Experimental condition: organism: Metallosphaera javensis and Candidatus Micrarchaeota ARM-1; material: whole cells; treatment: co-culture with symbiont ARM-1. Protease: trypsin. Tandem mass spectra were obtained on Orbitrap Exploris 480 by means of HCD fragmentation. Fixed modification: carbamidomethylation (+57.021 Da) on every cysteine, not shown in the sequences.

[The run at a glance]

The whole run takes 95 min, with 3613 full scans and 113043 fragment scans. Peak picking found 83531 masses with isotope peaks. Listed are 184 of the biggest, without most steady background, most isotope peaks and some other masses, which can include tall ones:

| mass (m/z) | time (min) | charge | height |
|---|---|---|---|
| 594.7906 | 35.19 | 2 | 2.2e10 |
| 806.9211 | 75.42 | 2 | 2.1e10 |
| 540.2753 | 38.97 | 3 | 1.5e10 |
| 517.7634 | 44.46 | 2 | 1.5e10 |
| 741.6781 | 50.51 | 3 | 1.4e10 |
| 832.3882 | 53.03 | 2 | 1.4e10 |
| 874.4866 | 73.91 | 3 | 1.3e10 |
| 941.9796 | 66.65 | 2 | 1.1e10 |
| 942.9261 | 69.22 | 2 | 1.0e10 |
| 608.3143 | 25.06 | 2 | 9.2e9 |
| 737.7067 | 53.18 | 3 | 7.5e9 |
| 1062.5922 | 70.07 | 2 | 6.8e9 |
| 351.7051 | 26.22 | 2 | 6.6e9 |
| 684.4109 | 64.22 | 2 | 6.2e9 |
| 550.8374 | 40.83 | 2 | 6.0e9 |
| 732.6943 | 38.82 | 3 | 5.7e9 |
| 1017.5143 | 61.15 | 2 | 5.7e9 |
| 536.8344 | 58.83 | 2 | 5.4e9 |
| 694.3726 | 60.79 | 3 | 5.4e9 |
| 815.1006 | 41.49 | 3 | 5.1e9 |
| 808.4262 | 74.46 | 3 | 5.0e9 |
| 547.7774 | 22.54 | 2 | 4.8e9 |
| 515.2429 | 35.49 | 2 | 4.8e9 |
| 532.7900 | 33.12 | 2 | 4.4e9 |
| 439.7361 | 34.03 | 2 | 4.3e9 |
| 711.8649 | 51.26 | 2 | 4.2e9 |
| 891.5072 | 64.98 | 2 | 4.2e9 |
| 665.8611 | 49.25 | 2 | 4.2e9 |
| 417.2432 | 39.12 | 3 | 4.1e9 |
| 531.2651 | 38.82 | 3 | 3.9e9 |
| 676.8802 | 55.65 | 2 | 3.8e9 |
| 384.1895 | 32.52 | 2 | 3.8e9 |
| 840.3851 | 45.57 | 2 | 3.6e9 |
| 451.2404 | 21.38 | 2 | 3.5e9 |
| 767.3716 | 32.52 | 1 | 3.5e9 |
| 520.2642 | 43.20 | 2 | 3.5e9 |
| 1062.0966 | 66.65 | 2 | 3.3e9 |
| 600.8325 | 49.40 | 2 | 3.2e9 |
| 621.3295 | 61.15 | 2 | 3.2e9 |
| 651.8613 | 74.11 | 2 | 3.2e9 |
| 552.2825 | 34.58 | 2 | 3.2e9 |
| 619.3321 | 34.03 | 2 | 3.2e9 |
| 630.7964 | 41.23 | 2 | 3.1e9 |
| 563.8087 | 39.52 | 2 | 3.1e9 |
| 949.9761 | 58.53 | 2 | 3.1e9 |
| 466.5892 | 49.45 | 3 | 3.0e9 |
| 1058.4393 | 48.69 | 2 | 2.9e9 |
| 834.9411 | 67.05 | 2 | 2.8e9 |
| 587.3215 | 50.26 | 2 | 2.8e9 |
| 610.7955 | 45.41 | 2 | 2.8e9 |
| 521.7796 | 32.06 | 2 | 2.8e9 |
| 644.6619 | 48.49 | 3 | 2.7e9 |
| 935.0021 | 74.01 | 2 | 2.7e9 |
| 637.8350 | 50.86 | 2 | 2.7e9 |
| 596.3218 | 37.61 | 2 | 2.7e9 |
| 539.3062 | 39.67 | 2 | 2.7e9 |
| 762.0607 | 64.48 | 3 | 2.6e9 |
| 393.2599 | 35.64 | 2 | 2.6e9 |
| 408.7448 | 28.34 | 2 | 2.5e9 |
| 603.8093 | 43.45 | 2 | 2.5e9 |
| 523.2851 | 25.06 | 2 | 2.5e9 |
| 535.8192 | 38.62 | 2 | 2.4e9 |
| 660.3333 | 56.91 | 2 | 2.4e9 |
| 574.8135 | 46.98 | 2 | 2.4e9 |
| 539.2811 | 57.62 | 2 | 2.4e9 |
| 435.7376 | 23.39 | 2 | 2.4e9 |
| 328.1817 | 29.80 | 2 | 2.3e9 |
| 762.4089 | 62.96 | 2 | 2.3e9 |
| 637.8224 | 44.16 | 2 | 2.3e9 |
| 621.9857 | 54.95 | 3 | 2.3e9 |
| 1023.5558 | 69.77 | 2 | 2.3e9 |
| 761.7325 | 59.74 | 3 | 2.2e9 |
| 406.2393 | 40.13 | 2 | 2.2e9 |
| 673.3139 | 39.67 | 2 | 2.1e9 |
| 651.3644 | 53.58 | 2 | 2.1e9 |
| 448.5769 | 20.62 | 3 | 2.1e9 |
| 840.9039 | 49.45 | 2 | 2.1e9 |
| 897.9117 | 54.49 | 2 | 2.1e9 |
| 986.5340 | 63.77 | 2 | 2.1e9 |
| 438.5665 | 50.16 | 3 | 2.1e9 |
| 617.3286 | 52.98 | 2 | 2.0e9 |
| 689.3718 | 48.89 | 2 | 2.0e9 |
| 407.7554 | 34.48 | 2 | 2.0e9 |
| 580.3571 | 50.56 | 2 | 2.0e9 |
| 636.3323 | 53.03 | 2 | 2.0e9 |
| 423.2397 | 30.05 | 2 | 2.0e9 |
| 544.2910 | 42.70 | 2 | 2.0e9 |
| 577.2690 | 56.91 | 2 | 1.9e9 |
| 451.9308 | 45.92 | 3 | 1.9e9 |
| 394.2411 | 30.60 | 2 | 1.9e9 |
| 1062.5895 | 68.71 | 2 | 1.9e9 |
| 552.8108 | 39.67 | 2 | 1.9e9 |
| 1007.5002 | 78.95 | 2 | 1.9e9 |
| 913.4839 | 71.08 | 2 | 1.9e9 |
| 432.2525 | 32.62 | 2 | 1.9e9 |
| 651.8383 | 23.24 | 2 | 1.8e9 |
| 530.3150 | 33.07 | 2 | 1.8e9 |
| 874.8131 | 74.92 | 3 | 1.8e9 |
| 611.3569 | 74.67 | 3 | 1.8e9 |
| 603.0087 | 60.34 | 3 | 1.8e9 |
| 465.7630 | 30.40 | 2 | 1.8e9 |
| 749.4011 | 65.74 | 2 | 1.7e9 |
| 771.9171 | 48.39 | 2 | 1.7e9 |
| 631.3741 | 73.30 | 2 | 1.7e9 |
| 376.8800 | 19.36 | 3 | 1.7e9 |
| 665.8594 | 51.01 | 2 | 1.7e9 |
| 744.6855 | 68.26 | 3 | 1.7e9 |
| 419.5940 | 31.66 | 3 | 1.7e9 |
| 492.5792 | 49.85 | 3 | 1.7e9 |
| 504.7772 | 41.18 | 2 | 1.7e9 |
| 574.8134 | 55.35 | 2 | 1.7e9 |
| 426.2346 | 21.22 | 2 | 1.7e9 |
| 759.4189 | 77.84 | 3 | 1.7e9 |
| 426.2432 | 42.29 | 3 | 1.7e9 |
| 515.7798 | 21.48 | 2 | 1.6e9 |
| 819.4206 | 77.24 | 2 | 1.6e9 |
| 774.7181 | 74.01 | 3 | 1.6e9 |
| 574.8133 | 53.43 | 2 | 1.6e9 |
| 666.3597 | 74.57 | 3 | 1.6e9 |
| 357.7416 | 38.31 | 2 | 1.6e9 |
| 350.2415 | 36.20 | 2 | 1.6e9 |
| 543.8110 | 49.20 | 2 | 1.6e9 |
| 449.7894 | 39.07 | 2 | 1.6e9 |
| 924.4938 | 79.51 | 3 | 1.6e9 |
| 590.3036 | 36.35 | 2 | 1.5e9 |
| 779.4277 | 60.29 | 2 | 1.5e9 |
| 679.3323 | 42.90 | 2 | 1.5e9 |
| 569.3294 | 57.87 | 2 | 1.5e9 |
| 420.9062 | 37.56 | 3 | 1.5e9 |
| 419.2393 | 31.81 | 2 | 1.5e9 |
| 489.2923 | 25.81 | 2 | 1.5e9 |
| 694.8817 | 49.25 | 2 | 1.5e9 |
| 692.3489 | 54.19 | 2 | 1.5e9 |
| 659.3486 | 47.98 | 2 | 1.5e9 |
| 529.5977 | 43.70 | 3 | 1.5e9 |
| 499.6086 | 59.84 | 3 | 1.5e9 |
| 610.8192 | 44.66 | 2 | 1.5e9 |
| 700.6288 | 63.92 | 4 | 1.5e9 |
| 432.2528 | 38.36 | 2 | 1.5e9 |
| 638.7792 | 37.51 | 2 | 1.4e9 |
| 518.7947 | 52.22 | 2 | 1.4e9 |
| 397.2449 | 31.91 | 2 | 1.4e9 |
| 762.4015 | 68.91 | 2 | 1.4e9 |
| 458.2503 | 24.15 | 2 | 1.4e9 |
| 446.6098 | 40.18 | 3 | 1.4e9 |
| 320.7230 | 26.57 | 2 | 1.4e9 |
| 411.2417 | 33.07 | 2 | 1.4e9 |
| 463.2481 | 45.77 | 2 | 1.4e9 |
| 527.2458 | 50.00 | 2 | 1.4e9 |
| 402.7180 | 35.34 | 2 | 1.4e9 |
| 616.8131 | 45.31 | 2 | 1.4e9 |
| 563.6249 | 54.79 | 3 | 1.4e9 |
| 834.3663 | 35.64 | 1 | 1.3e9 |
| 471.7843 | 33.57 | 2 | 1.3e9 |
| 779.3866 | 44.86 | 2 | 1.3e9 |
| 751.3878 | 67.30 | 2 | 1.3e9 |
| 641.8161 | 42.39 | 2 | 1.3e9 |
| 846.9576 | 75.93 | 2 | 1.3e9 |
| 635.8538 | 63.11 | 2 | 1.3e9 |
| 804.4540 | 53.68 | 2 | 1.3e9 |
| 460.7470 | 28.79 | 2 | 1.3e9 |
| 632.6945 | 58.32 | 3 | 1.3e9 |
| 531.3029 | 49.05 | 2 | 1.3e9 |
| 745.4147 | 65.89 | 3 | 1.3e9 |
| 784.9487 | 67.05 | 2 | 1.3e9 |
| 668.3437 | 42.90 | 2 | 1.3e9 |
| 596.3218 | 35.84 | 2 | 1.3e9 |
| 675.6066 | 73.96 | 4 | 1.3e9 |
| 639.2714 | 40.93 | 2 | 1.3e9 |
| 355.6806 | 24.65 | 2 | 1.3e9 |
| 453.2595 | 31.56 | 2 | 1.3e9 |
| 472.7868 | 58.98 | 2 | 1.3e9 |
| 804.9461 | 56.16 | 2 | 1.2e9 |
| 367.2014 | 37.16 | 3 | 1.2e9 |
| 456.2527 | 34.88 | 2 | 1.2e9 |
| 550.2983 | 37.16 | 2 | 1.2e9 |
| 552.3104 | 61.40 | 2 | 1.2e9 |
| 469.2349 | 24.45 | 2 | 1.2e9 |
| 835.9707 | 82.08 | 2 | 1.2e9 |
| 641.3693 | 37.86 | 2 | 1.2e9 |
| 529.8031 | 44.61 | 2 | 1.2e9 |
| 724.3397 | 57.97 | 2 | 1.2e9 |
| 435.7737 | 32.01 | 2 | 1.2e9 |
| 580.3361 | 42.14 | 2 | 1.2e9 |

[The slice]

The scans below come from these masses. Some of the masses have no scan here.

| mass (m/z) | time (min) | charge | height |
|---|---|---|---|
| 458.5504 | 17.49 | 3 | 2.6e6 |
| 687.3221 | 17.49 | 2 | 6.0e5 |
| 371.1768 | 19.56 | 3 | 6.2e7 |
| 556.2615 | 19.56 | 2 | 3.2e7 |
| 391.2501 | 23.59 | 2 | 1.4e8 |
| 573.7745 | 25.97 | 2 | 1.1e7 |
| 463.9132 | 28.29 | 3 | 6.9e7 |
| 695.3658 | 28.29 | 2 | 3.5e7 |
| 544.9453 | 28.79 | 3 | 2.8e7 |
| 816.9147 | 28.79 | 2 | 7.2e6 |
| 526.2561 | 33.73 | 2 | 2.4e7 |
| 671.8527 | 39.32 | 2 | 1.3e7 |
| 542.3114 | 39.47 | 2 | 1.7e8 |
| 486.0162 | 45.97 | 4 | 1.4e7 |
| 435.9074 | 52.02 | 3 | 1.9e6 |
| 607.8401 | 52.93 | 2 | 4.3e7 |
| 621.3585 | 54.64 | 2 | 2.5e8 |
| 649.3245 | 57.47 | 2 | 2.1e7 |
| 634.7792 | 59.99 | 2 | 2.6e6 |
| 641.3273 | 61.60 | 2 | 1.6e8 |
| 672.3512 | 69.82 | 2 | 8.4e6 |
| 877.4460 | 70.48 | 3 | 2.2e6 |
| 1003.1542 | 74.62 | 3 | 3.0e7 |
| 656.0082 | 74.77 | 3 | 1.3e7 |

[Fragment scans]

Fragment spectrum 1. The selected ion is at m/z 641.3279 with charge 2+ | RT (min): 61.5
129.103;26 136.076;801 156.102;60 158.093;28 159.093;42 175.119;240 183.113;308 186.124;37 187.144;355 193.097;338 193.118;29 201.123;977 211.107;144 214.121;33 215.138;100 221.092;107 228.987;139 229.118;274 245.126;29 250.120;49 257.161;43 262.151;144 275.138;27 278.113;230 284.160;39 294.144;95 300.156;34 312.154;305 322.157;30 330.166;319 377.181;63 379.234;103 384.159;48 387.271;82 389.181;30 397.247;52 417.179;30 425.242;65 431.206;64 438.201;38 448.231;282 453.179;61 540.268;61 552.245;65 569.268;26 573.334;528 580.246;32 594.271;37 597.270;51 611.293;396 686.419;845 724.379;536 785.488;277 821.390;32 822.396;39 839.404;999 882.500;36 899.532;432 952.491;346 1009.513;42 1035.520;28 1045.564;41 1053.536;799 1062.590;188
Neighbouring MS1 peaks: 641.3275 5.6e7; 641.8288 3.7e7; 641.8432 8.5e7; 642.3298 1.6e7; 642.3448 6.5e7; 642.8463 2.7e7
Ion assignments: 175.12 = y1+, 262.15 = y2+, 448.23 = y3+, 611.29 = y4+, 724.38 = y5+, 839.40 = y6+, 952.49 = y7+, 1053.54 = y8+, 229.12 = b2+, 330.17 = b3+, 158.09 = y1-NH3+, 245.13 = y2-NH3+, 431.21 = y3-NH3+, 594.27 = y4-NH3+, 821.39 = y6-H2O+, 1035.52 = y8-H2O+, 211.11 = b2-H2O+, 312.15 = b3-H2O+, 425.24 = b4-H2O+, 540.27 = b5-H2O+, 201.12 = a2+, 187.14 = int(TL-CO), 215.14 = int(TL), 136.08 = imm Y, 159.09 = imm W
Peptide: EVTLDLYWSR
Certainty: confident

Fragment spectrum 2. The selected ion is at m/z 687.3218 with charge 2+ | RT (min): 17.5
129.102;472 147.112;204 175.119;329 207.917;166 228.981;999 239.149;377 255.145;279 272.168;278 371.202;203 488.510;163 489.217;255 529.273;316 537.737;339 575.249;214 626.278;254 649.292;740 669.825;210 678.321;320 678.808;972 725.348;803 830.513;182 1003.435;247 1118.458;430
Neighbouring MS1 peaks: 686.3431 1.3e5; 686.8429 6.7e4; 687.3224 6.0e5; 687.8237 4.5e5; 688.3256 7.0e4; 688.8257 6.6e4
Ion assignments: 175.12 = y1+, 272.17 = y2+, 489.22 = y4+, 626.28 = y5+, 725.35 = y6+, 1003.44 = y8+, 1118.46 = y9+, 371.20 = b3+, 649.29 = b5+, 255.15 = y2-NH3+, 239.15 = b2-NH3+, 678.32 = parent-H2O++, 678.81 = parent-NH3++
Peptide: VRDYDVHGCPR
Certainty: confident

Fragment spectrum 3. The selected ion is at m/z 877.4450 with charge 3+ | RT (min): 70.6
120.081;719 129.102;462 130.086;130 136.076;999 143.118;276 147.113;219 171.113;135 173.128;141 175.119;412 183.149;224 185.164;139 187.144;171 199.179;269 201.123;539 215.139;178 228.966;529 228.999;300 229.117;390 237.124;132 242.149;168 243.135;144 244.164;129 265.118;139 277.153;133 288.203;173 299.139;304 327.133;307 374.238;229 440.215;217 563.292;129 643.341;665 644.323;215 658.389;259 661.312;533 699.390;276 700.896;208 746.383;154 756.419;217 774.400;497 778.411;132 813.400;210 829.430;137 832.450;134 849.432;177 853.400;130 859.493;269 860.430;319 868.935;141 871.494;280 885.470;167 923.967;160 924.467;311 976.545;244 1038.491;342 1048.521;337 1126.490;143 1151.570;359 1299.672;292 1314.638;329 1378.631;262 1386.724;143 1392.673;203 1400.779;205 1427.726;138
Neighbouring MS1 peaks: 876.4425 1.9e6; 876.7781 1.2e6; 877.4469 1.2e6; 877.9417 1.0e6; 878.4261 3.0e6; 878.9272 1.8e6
Ion assignments: -
Peptide: no reliable match

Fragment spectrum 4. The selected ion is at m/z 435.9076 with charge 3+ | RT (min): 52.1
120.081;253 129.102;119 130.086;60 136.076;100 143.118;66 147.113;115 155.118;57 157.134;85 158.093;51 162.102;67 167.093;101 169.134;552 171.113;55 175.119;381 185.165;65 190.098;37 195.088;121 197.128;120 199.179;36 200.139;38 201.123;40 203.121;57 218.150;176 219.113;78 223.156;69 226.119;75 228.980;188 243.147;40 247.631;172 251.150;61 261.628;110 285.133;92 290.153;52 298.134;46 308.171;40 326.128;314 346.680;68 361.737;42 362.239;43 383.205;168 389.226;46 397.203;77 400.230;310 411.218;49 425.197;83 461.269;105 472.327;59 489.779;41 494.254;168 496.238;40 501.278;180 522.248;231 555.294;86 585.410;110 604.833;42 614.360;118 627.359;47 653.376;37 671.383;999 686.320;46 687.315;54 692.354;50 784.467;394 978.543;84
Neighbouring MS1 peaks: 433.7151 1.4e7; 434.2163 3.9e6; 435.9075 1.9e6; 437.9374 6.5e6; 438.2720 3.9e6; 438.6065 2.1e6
Ion assignments: 175.12 = y1+, 400.23 = y3+, 501.28 = y4+, 614.36 = y5+, 671.38 = y6+, 784.47 = y7+, 461.27 = y8++, 978.54 = y9+, 489.78 = y9++, 555.29 = y10++, 604.83 = y11++, 197.13 = b2+, 522.25 = b5+, 261.63 = b5++, 692.35 = b7+, 346.68 = b7++, 158.09 = y1-NH3+, 383.21 = y3-NH3+, 653.38 = y6-H2O+, 169.13 = a2+, 494.25 = a5+, 143.12 = int(IG-CO), 167.09 = int(GH-CO), 171.11 = int(IG), 195.09 = int(GH), 223.16 = int(HI-CO), 226.12 = int(PQ), 251.15 = int(HI), 308.17 = int(GHI), 326.13 = int(MGH), 425.20 = int(VMGH)
Peptide: PVMGHIGLTPQR
Certainty: confident

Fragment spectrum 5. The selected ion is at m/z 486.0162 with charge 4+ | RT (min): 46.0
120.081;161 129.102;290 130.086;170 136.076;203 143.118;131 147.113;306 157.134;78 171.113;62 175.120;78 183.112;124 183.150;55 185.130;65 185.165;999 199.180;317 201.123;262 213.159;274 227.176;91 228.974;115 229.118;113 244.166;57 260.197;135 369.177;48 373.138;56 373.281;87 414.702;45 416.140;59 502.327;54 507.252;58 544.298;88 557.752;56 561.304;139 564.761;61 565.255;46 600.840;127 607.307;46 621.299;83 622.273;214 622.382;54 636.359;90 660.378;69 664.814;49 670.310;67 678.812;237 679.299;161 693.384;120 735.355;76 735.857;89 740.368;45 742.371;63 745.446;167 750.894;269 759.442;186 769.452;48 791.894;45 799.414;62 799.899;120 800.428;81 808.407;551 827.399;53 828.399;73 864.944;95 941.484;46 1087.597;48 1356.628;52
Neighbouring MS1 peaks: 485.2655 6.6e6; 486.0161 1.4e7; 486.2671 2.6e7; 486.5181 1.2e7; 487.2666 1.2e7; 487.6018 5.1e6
Ion assignments: 147.11 = y1+, 260.20 = y2+, 373.28 = y3+, 502.33 = y4+, 1087.60 = y8+, 544.30 = y8++, 600.84 = y9++, 636.36 = y10++, 693.38 = y11++, 750.89 = y12++, 808.41 = y13++, 864.94 = y14++, 213.16 = b2+, 129.10 = y1-H2O+, 130.09 = y1-NH3+, 799.90 = y13-NH3++, 185.17 = a2+, 157.13 = int(AL-CO), 185.13 = int(AL), 199.18 = int(IL-CO), 201.12 = int(LD-CO), 227.18 = int(IL), 229.12 = int(LD), 416.14 = int(DDNA), 136.08 = imm Y
Peptide: VILDDNALYRHEELLK
Certainty: confident

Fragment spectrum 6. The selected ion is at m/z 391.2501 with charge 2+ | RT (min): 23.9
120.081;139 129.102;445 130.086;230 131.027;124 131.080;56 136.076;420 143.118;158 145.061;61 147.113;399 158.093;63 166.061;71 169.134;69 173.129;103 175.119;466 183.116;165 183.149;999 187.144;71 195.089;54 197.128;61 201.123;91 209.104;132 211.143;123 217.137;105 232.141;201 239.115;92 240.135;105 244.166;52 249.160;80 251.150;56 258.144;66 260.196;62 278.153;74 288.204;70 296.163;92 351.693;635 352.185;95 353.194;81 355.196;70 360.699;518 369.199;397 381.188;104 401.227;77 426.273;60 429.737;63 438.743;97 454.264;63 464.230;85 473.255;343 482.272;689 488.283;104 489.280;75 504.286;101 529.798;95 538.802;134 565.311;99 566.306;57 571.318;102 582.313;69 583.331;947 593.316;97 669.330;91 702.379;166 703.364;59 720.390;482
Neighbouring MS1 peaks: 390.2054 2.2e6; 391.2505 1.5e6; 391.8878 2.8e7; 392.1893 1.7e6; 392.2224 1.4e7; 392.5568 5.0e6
Ion assignments: 147.11 = y1+, 260.20 = y2+, 209.10 = b2+, 129.10 = y1-H2O+, 130.09 = y1-NH3+, 504.29 = b5-H2O+
Peptide: AHISLIK
Certainty: leaning

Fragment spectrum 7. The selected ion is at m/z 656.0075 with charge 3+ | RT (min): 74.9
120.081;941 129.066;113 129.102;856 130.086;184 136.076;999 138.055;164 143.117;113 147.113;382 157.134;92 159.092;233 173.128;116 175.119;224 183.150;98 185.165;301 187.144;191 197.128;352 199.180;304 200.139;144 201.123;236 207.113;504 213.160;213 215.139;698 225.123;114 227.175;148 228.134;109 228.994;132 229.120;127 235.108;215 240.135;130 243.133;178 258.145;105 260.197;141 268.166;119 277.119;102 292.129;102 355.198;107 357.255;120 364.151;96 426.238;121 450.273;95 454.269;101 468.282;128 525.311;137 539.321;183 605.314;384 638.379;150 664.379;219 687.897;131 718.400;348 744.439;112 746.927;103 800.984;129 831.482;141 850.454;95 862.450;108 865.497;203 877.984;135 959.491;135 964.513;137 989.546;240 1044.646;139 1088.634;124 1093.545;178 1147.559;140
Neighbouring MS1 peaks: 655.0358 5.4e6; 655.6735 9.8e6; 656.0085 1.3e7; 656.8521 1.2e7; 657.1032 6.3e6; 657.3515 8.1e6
Ion assignments: 147.11 = y1+, 260.20 = y2+, 605.31 = y5+, 718.40 = y6+, 831.48 = y7+, 989.55 = y9+, 1088.63 = y10+, 746.93 = y13++, 243.13 = b2+, 129.10 = y1-H2O+, 130.09 = y1-NH3+, 664.38 = y12-H2O++, 225.12 = b2-H2O+, 215.14 = a2+, 240.14 = int(VSA-H2O), 258.15 = int(VSA), 120.08 = imm F
Peptide: EIDDFEKVSALLSEELK at M+1
Certainty: confident

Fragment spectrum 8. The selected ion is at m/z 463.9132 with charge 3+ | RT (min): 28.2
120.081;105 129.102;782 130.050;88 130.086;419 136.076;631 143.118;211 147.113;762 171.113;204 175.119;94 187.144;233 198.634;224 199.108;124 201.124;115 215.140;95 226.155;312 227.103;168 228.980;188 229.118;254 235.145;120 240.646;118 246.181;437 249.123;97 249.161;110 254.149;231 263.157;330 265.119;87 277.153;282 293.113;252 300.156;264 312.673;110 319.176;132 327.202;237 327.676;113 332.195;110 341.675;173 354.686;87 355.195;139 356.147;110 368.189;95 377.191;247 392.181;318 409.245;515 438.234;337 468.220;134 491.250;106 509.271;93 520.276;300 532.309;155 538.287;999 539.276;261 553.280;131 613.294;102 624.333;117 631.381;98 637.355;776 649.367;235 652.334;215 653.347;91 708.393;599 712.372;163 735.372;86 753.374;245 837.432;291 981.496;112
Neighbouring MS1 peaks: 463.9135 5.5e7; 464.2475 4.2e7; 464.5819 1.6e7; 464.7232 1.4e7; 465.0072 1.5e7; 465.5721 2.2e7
Ion assignments: 147.11 = y1+, 246.18 = y2+, 409.25 = y3+, 538.29 = y4+, 637.36 = y5+, 708.39 = y6+, 837.43 = y7+, 226.16 = b2+, 327.20 = b3+, 277.15 = b5++, 341.68 = b6++, 753.37 = b7+, 377.19 = b7++, 981.50 = b9+, 491.25 = b9++, 129.10 = y1-H2O+, 130.09 = y1-NH3+, 520.28 = y4-H2O+, 735.37 = b7-H2O+, 368.19 = b7-H2O++, 143.12 = int(AV-CO), 171.11 = int(AV), 199.11 = int(TP), 201.12 = int(VE-CO), 227.10 = int(PE), 229.12 = int(VE), 265.12 = int(EY-CO), 293.11 = int(EY), 300.16 = int(EAV), 356.15 = int(PEE), 392.18 = int(VEY), 136.08 = imm Y
Peptide: PKTPEEAVEYVK
Certainty: confident

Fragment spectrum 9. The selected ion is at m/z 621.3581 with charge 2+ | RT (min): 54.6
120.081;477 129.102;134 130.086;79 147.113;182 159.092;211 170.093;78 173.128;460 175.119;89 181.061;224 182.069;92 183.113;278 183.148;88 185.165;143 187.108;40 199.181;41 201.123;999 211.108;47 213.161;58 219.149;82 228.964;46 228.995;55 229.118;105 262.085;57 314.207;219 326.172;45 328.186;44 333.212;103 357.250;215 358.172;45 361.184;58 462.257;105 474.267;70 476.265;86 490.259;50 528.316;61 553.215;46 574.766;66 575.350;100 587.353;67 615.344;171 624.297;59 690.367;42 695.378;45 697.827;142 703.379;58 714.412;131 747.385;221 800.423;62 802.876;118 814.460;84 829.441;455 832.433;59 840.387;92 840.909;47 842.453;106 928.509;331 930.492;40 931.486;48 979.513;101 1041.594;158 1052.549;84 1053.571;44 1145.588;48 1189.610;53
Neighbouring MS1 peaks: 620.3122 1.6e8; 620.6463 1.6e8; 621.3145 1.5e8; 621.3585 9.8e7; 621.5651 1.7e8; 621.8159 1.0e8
Ion assignments: 147.11 = y1+, 357.25 = y3+, 528.32 = y5+, 615.34 = y6+, 829.44 = y8+, 928.51 = y9+, 1041.59 = y10+, 201.12 = b2+, 314.21 = b3+, 129.10 = y1-H2O+, 130.09 = y1-NH3+, 183.11 = b2-H2O+, 173.13 = a2+, 185.17 = int(LV-CO), 187.11 = int(VS), 213.16 = int(LV), 328.19 = int(LVD), 358.17 = int(VSGN)
Peptide: SLLVDVSGNPLK
Certainty: confident

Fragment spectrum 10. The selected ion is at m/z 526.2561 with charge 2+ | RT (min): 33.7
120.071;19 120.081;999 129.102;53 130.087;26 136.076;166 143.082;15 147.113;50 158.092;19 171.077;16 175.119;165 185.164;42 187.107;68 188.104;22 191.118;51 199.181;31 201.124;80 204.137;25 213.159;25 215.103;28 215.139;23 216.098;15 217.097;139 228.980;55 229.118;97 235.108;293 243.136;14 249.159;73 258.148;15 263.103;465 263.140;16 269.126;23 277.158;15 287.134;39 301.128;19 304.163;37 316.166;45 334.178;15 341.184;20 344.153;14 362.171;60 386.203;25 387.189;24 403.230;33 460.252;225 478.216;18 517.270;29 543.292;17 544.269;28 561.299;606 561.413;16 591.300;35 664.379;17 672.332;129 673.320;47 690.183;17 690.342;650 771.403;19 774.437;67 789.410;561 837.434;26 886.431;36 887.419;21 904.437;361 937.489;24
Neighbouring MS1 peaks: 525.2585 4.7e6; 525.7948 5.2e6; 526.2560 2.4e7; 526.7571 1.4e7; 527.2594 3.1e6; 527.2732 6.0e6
Ion assignments: 175.12 = y1+, 304.16 = y2+, 403.23 = y3+, 460.25 = y4+, 561.30 = y5+, 690.34 = y6+, 789.41 = y7+, 904.44 = y8+, 263.10 = b2+, 362.17 = b3+, 158.09 = y1-NH3+, 287.13 = y2-NH3+, 386.20 = y3-NH3+, 543.29 = y5-H2O+, 544.27 = y5-NH3+, 672.33 = y6-H2O+, 673.32 = y6-NH3+, 771.40 = y7-H2O+, 886.43 = y8-H2O+, 235.11 = a2+, 334.18 = a3+, 187.11 = int(DV-CO), 201.12 = int(VE-CO), 215.10 = int(DV), 229.12 = int(VE), 387.19 = int(VETG), 120.08 = imm F
Peptide: FDVETGVER
Certainty: confident

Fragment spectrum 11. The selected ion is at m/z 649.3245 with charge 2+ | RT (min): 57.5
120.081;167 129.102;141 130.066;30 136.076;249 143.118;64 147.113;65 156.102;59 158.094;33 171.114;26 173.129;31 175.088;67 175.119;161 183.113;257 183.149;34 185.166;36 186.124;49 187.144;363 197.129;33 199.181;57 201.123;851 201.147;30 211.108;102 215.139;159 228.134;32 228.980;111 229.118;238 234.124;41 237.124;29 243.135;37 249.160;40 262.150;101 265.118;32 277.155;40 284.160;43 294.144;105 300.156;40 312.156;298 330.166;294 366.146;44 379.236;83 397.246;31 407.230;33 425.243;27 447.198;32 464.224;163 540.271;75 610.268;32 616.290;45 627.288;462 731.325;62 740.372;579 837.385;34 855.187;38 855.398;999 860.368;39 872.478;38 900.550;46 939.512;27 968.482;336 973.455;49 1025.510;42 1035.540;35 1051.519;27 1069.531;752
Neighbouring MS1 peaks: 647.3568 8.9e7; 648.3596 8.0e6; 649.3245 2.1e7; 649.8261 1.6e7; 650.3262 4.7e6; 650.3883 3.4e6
Against scan 1, the neutral mass is about 15.99 Da heavier. Recurring here: that scan's b2+, b3+, y1+ and y2+. Moved by the same mass: scan 1's y3+ to 464.22, y4+ to 627.29, y5+ to 740.37, y6+ to 855.40, y7+ to 968.48.
Ion assignments: 175.12 = y1+, 262.15 = y2+, 464.22 = y3+, 627.29 = y4+, 740.37 = y5+, 855.40 = y6+, 968.48 = y7+, 1069.53 = y8+, 229.12 = b2+, 330.17 = b3+, 158.09 = y1-NH3+, 447.20 = y3-NH3+, 837.39 = y6-H2O+, 1051.52 = y8-H2O+, 211.11 = b2-H2O+, 312.16 = b3-H2O+, 425.24 = b4-H2O+, 540.27 = b5-H2O+, 201.12 = a2+, 187.14 = int(TL-CO), 197.13 = int(TL-H2O), 215.14 = int(TL), 249.16 = int(LY-CO), 277.16 = int(LY), 366.15 = int(YW[Oxidation]), 136.08 = imm Y
Peptide: EVTLDLYW[Oxidation]SR
Certainty: fairly confident

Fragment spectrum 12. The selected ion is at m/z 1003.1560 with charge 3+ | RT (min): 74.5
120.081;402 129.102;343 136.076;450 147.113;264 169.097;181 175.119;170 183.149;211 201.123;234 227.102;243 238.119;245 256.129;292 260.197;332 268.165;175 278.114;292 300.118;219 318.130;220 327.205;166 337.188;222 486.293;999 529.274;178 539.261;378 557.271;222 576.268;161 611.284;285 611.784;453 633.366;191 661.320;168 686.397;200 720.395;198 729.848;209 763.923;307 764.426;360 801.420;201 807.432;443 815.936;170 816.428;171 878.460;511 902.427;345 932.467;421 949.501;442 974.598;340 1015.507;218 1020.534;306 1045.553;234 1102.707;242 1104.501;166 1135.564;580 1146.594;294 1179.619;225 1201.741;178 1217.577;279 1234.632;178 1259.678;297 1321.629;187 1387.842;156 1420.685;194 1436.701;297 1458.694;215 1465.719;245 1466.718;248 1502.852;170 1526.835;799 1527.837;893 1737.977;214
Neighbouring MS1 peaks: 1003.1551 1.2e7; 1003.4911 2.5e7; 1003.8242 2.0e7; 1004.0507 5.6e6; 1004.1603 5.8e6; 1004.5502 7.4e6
Ion assignments: 147.11 = y1+, 260.20 = y2+, 486.29 = y4+, 633.37 = y5+, 720.40 = y6+, 807.43 = y7+, 878.46 = y8+, 949.50 = y9+, 1020.53 = y10+, 1135.56 = y11+, 1234.63 = y12+, 256.13 = b3+, 129.10 = y1-H2O+, 932.47 = y9-NH3+, 1465.72 = y27-H2O++, 238.12 = b3-H2O+, 337.19 = b4-H2O+, 120.08 = imm F
Peptide: GPTVWPLDKDAFDITDVDAAASSFPEIK at M+2
Certainty: fairly confident

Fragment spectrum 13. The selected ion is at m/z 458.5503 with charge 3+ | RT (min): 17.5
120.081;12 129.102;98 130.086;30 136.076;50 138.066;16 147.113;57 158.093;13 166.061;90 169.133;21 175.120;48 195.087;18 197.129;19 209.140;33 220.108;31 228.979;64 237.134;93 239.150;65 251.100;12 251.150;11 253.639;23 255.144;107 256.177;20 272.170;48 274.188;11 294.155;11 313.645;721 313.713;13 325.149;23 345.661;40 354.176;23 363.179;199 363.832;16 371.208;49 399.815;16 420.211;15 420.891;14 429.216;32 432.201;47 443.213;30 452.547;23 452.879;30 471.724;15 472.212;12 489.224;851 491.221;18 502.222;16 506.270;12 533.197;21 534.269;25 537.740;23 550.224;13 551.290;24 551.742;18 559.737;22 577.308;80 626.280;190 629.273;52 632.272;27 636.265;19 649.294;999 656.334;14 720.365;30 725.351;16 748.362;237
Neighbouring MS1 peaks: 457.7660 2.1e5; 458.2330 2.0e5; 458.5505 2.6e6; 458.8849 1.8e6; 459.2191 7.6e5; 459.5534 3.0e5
Same neutral mass as scan 2, in a different charge state and at about the same time. Shared peaks include scan 2's b3+, b5+, y1+, y2+, y4+, y5+ and y6+.
Ion assignments: 175.12 = y1+, 272.17 = y2+, 432.20 = y3+, 489.22 = y4+, 626.28 = y5+, 313.65 = y5++, 725.35 = y6+, 363.18 = y6++, 502.22 = y8++, 559.74 = y9++, 256.18 = b2+, 371.21 = b3+, 534.27 = b4+, 649.29 = b5+, 325.15 = b5++, 748.36 = b6+, 443.21 = b7++, 471.72 = b8++, 551.74 = b9++, 158.09 = y1-NH3+, 255.14 = y2-NH3+, 629.27 = y10-NH3++, 239.15 = b2-NH3+, 120.08 = b2-NH3++, 354.18 = b3-NH3+, 632.27 = b5-NH3+, 506.27 = a4+, 720.37 = a6+, 452.55 = parent-H2O+++, 452.88 = parent-NH3+++, 195.09 = int(HG), 209.14 = int(VH-CO), 237.13 = int(VH), 294.16 = int(VHG), 550.22 = int(RDYD), 136.08 = imm Y
Peptide: VRDYDVHGCPR
Certainty: confident

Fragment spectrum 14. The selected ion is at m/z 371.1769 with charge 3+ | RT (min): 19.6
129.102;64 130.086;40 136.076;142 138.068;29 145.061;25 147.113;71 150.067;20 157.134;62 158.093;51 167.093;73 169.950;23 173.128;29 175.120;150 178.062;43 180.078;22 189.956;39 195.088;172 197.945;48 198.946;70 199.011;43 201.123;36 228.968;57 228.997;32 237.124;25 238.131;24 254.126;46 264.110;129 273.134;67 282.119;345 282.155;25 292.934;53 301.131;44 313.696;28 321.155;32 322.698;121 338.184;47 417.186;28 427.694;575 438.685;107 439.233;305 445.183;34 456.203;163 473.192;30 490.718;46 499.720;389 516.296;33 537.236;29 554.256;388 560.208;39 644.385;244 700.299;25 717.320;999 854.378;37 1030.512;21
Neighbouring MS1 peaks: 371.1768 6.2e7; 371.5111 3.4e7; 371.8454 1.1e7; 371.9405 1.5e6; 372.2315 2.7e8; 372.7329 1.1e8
Ion assignments: 175.12 = y1+, 338.18 = y2+, 439.23 = y3+, 554.26 = y4+, 717.32 = y5+, 854.38 = y6+, 427.69 = y6++, 456.20 = y7++, 499.72 = y8++, 201.12 = b2+, 158.09 = y1-NH3+, 321.16 = y2-NH3+, 700.30 = y5-NH3+, 490.72 = y8-H2O++, 173.13 = a2+, 145.06 = int(SG), 167.09 = int(GH-CO), 195.09 = int(GH), 264.11 = int(SGH-H2O), 273.13 = int(HY-CO), 282.12 = int(SGH), 301.13 = int(HY), 445.18 = int(SGHY), 136.08 = imm Y
Peptide: ISGHYDTYR
Certainty: confident

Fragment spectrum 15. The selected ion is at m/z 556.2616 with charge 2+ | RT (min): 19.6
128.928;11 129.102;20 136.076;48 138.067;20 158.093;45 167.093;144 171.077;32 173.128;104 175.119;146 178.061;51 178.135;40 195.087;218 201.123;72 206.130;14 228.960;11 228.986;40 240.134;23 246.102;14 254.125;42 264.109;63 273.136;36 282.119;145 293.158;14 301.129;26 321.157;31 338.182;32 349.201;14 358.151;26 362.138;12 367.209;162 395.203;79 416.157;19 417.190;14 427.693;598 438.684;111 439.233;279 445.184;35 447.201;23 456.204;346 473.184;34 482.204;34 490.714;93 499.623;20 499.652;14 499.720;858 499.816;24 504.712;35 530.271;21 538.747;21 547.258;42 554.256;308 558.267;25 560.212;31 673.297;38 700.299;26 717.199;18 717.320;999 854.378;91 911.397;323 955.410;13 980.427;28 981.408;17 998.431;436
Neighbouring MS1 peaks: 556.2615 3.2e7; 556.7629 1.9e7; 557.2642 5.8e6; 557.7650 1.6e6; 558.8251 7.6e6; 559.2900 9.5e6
The same neutral mass as scan 14, in a different charge state and at about the same time. Recurring here: that scan's y2+, y3+, y4+, y5+, y6+, y6++, y7++ and y8++.
Ion assignments: 175.12 = y1+, 338.18 = y2+, 439.23 = y3+, 554.26 = y4+, 717.32 = y5+, 854.38 = y6+, 427.69 = y6++, 911.40 = y7+, 456.20 = y7++, 998.43 = y8+, 499.72 = y8++, 201.12 = b2+, 395.20 = b4+, 558.27 = b5+, 673.30 = b6+, 158.09 = y1-NH3+, 321.16 = y2-NH3+, 700.30 = y5-NH3+, 447.20 = y7-H2O++, 980.43 = y8-H2O+, 981.41 = y8-NH3+, 490.71 = y8-H2O++, 240.13 = b3-H2O+, 173.13 = a2+, 367.21 = a4+, 530.27 = a5+, 547.26 = parent-H2O++, 167.09 = int(GH-CO), 195.09 = int(GH), 264.11 = int(SGH-H2O), 273.14 = int(HY-CO), 282.12 = int(SGH), 301.13 = int(HY), 358.15 = int(GHY), 416.16 = int(HYD), 445.18 = int(SGHY), 136.08 = imm Y
Peptide: ISGHYDTYR
Certainty: confident

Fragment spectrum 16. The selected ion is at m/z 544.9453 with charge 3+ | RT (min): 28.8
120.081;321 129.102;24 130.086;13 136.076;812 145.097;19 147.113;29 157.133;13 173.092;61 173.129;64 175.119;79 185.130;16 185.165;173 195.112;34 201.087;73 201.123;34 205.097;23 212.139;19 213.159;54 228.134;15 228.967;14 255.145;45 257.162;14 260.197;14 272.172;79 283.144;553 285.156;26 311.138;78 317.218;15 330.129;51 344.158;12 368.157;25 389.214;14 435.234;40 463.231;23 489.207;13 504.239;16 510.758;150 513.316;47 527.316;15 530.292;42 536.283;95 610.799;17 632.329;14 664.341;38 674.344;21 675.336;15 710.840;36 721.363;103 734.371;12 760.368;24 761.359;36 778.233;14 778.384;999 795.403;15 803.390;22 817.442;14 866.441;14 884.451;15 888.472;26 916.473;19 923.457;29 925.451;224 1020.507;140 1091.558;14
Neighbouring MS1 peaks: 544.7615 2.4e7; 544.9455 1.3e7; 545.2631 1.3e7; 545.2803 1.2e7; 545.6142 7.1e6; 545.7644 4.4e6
Ion assignments: 175.12 = y1+, 389.21 = y3+, 195.11 = y3++, 504.24 = y4+, 632.33 = y5+, 795.40 = y6+, 866.44 = y7+, 923.46 = y8+, 1020.51 = y9+, 510.76 = y9++, 1091.56 = y10+, 610.80 = y11++, 710.84 = y13++, 213.16 = b2+, 778.38 = y6-NH3+, 185.17 = a2+, 157.13 = int(IA-CO), 173.09 = int(AE-CO), 185.13 = int(IA), 201.09 = int(AE), 330.13 = int(AEE), 136.08 = imm Y
Peptide: VIAEEAPGAYKDVDR
Certainty: confident
Looks chimeric with: YFGGQTYPR (2+), giving 272.17 = y2+, 311.14 = b2+, 435.23 = y3+, 536.28 = y4+, 664.34 = y5+, 721.36 = y6+, 925.45 = y8+

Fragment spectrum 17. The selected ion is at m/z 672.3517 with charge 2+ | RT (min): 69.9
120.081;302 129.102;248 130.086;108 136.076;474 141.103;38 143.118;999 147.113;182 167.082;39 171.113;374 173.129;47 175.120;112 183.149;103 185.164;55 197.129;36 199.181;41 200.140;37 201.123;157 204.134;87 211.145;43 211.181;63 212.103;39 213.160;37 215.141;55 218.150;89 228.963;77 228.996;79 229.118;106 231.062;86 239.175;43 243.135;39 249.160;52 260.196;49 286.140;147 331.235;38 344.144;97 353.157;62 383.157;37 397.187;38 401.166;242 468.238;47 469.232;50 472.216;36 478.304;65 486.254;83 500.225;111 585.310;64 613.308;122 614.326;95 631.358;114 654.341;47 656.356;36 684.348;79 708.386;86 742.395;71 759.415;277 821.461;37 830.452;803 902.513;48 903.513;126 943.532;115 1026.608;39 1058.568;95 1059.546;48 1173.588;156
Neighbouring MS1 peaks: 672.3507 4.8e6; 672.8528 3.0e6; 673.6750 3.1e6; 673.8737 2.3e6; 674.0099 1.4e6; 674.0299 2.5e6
Ion assignments: 147.11 = y1+, 218.15 = y2+, 331.24 = y3+, 631.36 = y5+, 759.42 = y6+, 830.45 = y7+, 1058.57 = y9+, 1173.59 = y10+, 171.11 = b2+, 286.14 = b3+, 129.10 = y1-H2O+, 130.09 = y1-NH3+, 200.14 = y2-H2O+, 201.12 = y2-NH3+, 614.33 = y5-NH3+, 742.40 = y6-NH3+, 143.12 = a2+, 229.12 = int(ID), 344.14 = int(DEV), 500.23 = int(AQHY), 136.08 = imm Y
Peptide: GIDEVAQHYLAK
Certainty: confident

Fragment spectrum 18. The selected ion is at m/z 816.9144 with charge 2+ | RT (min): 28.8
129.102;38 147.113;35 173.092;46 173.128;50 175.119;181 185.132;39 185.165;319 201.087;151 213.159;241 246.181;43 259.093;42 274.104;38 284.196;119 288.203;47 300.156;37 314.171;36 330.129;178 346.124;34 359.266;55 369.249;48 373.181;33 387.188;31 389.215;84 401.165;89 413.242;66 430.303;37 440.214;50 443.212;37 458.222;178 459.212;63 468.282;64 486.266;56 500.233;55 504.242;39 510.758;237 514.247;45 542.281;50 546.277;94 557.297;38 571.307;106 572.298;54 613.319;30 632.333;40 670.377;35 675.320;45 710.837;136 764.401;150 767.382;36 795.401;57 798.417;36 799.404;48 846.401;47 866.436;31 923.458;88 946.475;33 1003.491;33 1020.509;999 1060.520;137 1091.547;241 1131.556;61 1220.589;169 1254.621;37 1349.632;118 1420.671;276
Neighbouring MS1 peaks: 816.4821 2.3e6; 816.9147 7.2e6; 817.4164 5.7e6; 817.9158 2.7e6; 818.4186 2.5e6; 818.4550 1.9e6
Same neutral mass as scan 16, in a different charge state and at about the same time. Recurring here: that scan's y5+, y6+, y7+, y8+, y9+, y9++, y10+ and y13++.
Ion assignments: 175.12 = y1+, 389.22 = y3+, 504.24 = y4+, 632.33 = y5+, 795.40 = y6+, 866.44 = y7+, 923.46 = y8+, 1020.51 = y9+, 510.76 = y9++, 1091.55 = y10+, 546.28 = y10++, 1220.59 = y11+, 1349.63 = y12+, 675.32 = y12++, 1420.67 = y13+, 710.84 = y13++, 213.16 = b2+, 284.20 = b3+, 413.24 = b4+, 542.28 = b5+, 613.32 = b6+, 1003.49 = y9-NH3+, 185.17 = a2+, 173.09 = int(AE-CO), 201.09 = int(AE), 259.09 = int(EE), 314.17 = int(IAE), 330.13 = int(AEE), 401.17 = int(AEEA), 443.21 = int(IAEE), 458.22 = int(KDVD)
Peptide: VIAEEAPGAYKDVDR
Certainty: confident

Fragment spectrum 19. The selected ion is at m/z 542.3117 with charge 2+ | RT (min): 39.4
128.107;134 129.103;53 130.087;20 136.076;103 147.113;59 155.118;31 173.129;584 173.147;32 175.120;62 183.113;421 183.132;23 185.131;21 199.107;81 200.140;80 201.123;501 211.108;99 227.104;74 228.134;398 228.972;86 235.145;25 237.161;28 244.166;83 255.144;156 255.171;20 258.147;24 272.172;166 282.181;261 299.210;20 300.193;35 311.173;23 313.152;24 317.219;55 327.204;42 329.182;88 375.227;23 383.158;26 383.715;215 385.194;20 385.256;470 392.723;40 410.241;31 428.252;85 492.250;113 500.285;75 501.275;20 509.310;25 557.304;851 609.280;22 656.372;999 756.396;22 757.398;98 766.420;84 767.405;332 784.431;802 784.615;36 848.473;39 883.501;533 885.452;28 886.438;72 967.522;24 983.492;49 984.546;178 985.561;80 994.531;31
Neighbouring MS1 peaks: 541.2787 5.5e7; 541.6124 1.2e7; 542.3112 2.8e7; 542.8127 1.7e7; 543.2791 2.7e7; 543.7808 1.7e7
Ion assignments: 175.12 = y1+, 272.17 = y2+, 385.26 = y3+, 500.29 = y4+, 557.30 = y5+, 656.37 = y6+, 784.43 = y7+, 392.72 = y7++, 883.50 = y8+, 984.55 = y9+, 201.12 = b2+, 300.19 = b3+, 428.25 = b4+, 255.14 = y2-NH3+, 766.42 = y7-H2O+, 767.41 = y7-NH3+, 383.72 = y7-H2O++, 967.52 = y9-NH3+, 183.11 = b2-H2O+, 282.18 = b3-H2O+, 410.24 = b4-H2O+, 509.31 = b5-H2O+, 173.13 = a2+, 200.14 = int(VQ-CO), 228.13 = int(VQ), 311.17 = int(TVQ-H2O), 327.20 = int(VQV), 329.18 = int(TVQ)
Peptide: VTVQVGDLPR
Certainty: confident

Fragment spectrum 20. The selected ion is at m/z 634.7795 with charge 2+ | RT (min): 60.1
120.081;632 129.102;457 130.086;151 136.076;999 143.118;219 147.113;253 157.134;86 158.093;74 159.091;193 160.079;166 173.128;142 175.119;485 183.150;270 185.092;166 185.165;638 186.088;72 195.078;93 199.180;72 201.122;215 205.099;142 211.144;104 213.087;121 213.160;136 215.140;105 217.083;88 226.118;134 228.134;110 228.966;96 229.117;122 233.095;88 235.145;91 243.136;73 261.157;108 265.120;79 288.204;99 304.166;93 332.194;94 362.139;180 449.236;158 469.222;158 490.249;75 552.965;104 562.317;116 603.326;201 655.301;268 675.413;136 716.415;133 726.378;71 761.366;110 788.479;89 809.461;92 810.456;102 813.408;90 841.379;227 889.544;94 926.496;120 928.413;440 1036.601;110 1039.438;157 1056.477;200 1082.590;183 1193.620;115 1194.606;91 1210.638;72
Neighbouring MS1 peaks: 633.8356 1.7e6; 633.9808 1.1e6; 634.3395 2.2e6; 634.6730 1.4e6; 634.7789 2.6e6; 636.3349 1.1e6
Ion assignments: 175.12 = y1+, 469.22 = y3+, 655.30 = y4+, 841.38 = y5+, 928.41 = y6+, 1056.48 = y7+, 213.09 = b2+, 158.09 = y1-NH3+, 1039.44 = y7-NH3+, 195.08 = b2-H2O+, 185.09 = a2+, 136.08 = imm Y, 159.09 = imm W
Peptide: DPQSWWYMR
Certainty: confident

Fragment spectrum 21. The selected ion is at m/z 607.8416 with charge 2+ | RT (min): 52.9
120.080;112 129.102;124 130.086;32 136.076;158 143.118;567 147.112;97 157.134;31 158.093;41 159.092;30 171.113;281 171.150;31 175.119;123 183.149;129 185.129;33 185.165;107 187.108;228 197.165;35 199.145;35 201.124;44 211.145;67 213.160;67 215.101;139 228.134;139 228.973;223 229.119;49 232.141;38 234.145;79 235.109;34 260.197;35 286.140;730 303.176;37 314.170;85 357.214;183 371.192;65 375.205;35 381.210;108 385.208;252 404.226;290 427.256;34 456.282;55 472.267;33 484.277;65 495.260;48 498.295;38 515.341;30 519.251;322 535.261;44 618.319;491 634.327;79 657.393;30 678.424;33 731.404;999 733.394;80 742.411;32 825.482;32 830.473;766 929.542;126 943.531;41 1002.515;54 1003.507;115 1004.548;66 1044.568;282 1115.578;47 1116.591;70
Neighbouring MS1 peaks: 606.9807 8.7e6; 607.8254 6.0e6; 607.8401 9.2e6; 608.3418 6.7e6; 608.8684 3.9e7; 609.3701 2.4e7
Ion assignments: 175.12 = y1+, 232.14 = y2+, 303.18 = y3+, 404.23 = y4+, 519.25 = y5+, 618.32 = y6+, 731.40 = y7+, 830.47 = y8+, 929.54 = y9+, 1044.57 = y10+, 171.11 = b2+, 286.14 = b3+, 385.21 = b4+, 484.28 = b5+, 158.09 = y1-NH3+, 678.42 = b7-H2O+, 143.12 = a2+, 357.21 = a4+, 456.28 = a5+, 171.15 = int(VV-CO), 185.17 = int(VL-CO), 187.11 = int(DV-CO), 199.15 = int(VV), 201.12 = int(ID-CO), 213.16 = int(VL), 215.10 = int(DV), 229.12 = int(ID), 314.17 = int(DVV), 427.26 = int(IDVV)
Peptide: GIDVVLVDTAGR
Certainty: confident

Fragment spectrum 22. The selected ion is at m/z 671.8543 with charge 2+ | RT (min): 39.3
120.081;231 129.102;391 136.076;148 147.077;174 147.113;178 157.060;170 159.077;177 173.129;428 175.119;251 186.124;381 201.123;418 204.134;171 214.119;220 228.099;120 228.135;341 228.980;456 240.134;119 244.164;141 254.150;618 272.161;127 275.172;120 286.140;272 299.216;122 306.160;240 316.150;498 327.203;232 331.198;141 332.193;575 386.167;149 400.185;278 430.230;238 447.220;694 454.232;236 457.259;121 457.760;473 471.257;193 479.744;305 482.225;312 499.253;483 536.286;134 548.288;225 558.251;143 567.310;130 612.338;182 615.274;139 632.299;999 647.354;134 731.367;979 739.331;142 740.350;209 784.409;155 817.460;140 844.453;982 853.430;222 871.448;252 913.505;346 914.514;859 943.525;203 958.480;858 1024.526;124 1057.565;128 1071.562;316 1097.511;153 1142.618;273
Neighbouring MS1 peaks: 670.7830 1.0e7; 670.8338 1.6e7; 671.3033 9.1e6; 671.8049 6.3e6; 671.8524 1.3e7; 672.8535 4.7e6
Ion assignments: 147.11 = y1+, 204.13 = y2+, 275.17 = y3+, 332.19 = y4+, 447.22 = y5+, 632.30 = y7+, 731.37 = y8+, 844.45 = y9+, 943.53 = y10+, 1057.57 = y11+, 286.14 = b3+, 400.19 = b4+, 499.25 = b5+, 612.34 = b6+, 129.10 = y1-H2O+, 186.12 = y2-H2O+, 558.25 = y6-NH3+, 615.27 = y7-NH3+, 482.23 = b5-NH3+, 471.26 = a5+, 327.20 = int(INV)
Peptide: GDINVIVGQN[Deamidated]GAGK
Certainty: confident

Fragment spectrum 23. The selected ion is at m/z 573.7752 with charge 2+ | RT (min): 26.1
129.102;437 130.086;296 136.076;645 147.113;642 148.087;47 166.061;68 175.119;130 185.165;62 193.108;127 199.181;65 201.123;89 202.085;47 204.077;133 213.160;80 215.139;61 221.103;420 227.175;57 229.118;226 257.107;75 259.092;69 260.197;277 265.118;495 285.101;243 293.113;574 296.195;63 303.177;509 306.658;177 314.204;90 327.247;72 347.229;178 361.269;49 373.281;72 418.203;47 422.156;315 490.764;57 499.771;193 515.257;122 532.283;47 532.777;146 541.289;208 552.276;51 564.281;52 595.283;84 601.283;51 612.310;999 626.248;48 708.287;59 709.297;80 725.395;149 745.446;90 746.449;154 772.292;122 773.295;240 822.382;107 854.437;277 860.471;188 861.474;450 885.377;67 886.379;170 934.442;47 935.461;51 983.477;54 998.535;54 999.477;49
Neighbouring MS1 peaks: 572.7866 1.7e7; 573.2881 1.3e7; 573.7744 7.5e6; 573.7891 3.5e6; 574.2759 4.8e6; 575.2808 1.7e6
Ion assignments: -
Peptide: no reliable match

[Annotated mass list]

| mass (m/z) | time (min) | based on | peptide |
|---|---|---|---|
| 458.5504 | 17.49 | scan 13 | VRDYDVHGCPR |
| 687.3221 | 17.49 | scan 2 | VRDYDVHGCPR |
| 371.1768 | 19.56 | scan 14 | ISGHYDTYR |
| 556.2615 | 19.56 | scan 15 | ISGHYDTYR |
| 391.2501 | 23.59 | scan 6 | AHISLIK (uncertain) |
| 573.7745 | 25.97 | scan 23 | unlabelled |
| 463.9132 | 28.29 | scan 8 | PKTPEEAVEYVK |
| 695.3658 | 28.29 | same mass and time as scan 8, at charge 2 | PKTPEEAVEYVK |
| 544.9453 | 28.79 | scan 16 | VIAEEAPGAYKDVDR |
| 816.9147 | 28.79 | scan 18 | VIAEEAPGAYKDVDR |
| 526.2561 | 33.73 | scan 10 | FDVETGVER |
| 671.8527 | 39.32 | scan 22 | GDINVIVGQN[Deamidated]GAGK |
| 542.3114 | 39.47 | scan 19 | VTVQVGDLPR |
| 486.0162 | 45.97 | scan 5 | VILDDNALYRHEELLK |
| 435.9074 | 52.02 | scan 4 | PVMGHIGLTPQR |
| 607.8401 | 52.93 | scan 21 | GIDVVLVDTAGR |
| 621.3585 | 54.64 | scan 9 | SLLVDVSGNPLK |
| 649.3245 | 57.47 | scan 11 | EVTLDLYW[Oxidation]SR |
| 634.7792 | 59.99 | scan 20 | DPQSWWYMR |
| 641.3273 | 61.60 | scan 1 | EVTLDLYWSR |
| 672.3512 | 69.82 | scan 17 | GIDEVAQHYLAK |
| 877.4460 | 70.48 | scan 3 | unlabelled |
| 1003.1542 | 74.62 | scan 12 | GPTVWPLDKDAFDITDVDAAASSFPEIK at M+2 |
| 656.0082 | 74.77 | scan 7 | EIDDFEKVSALLSEELK at M+1 |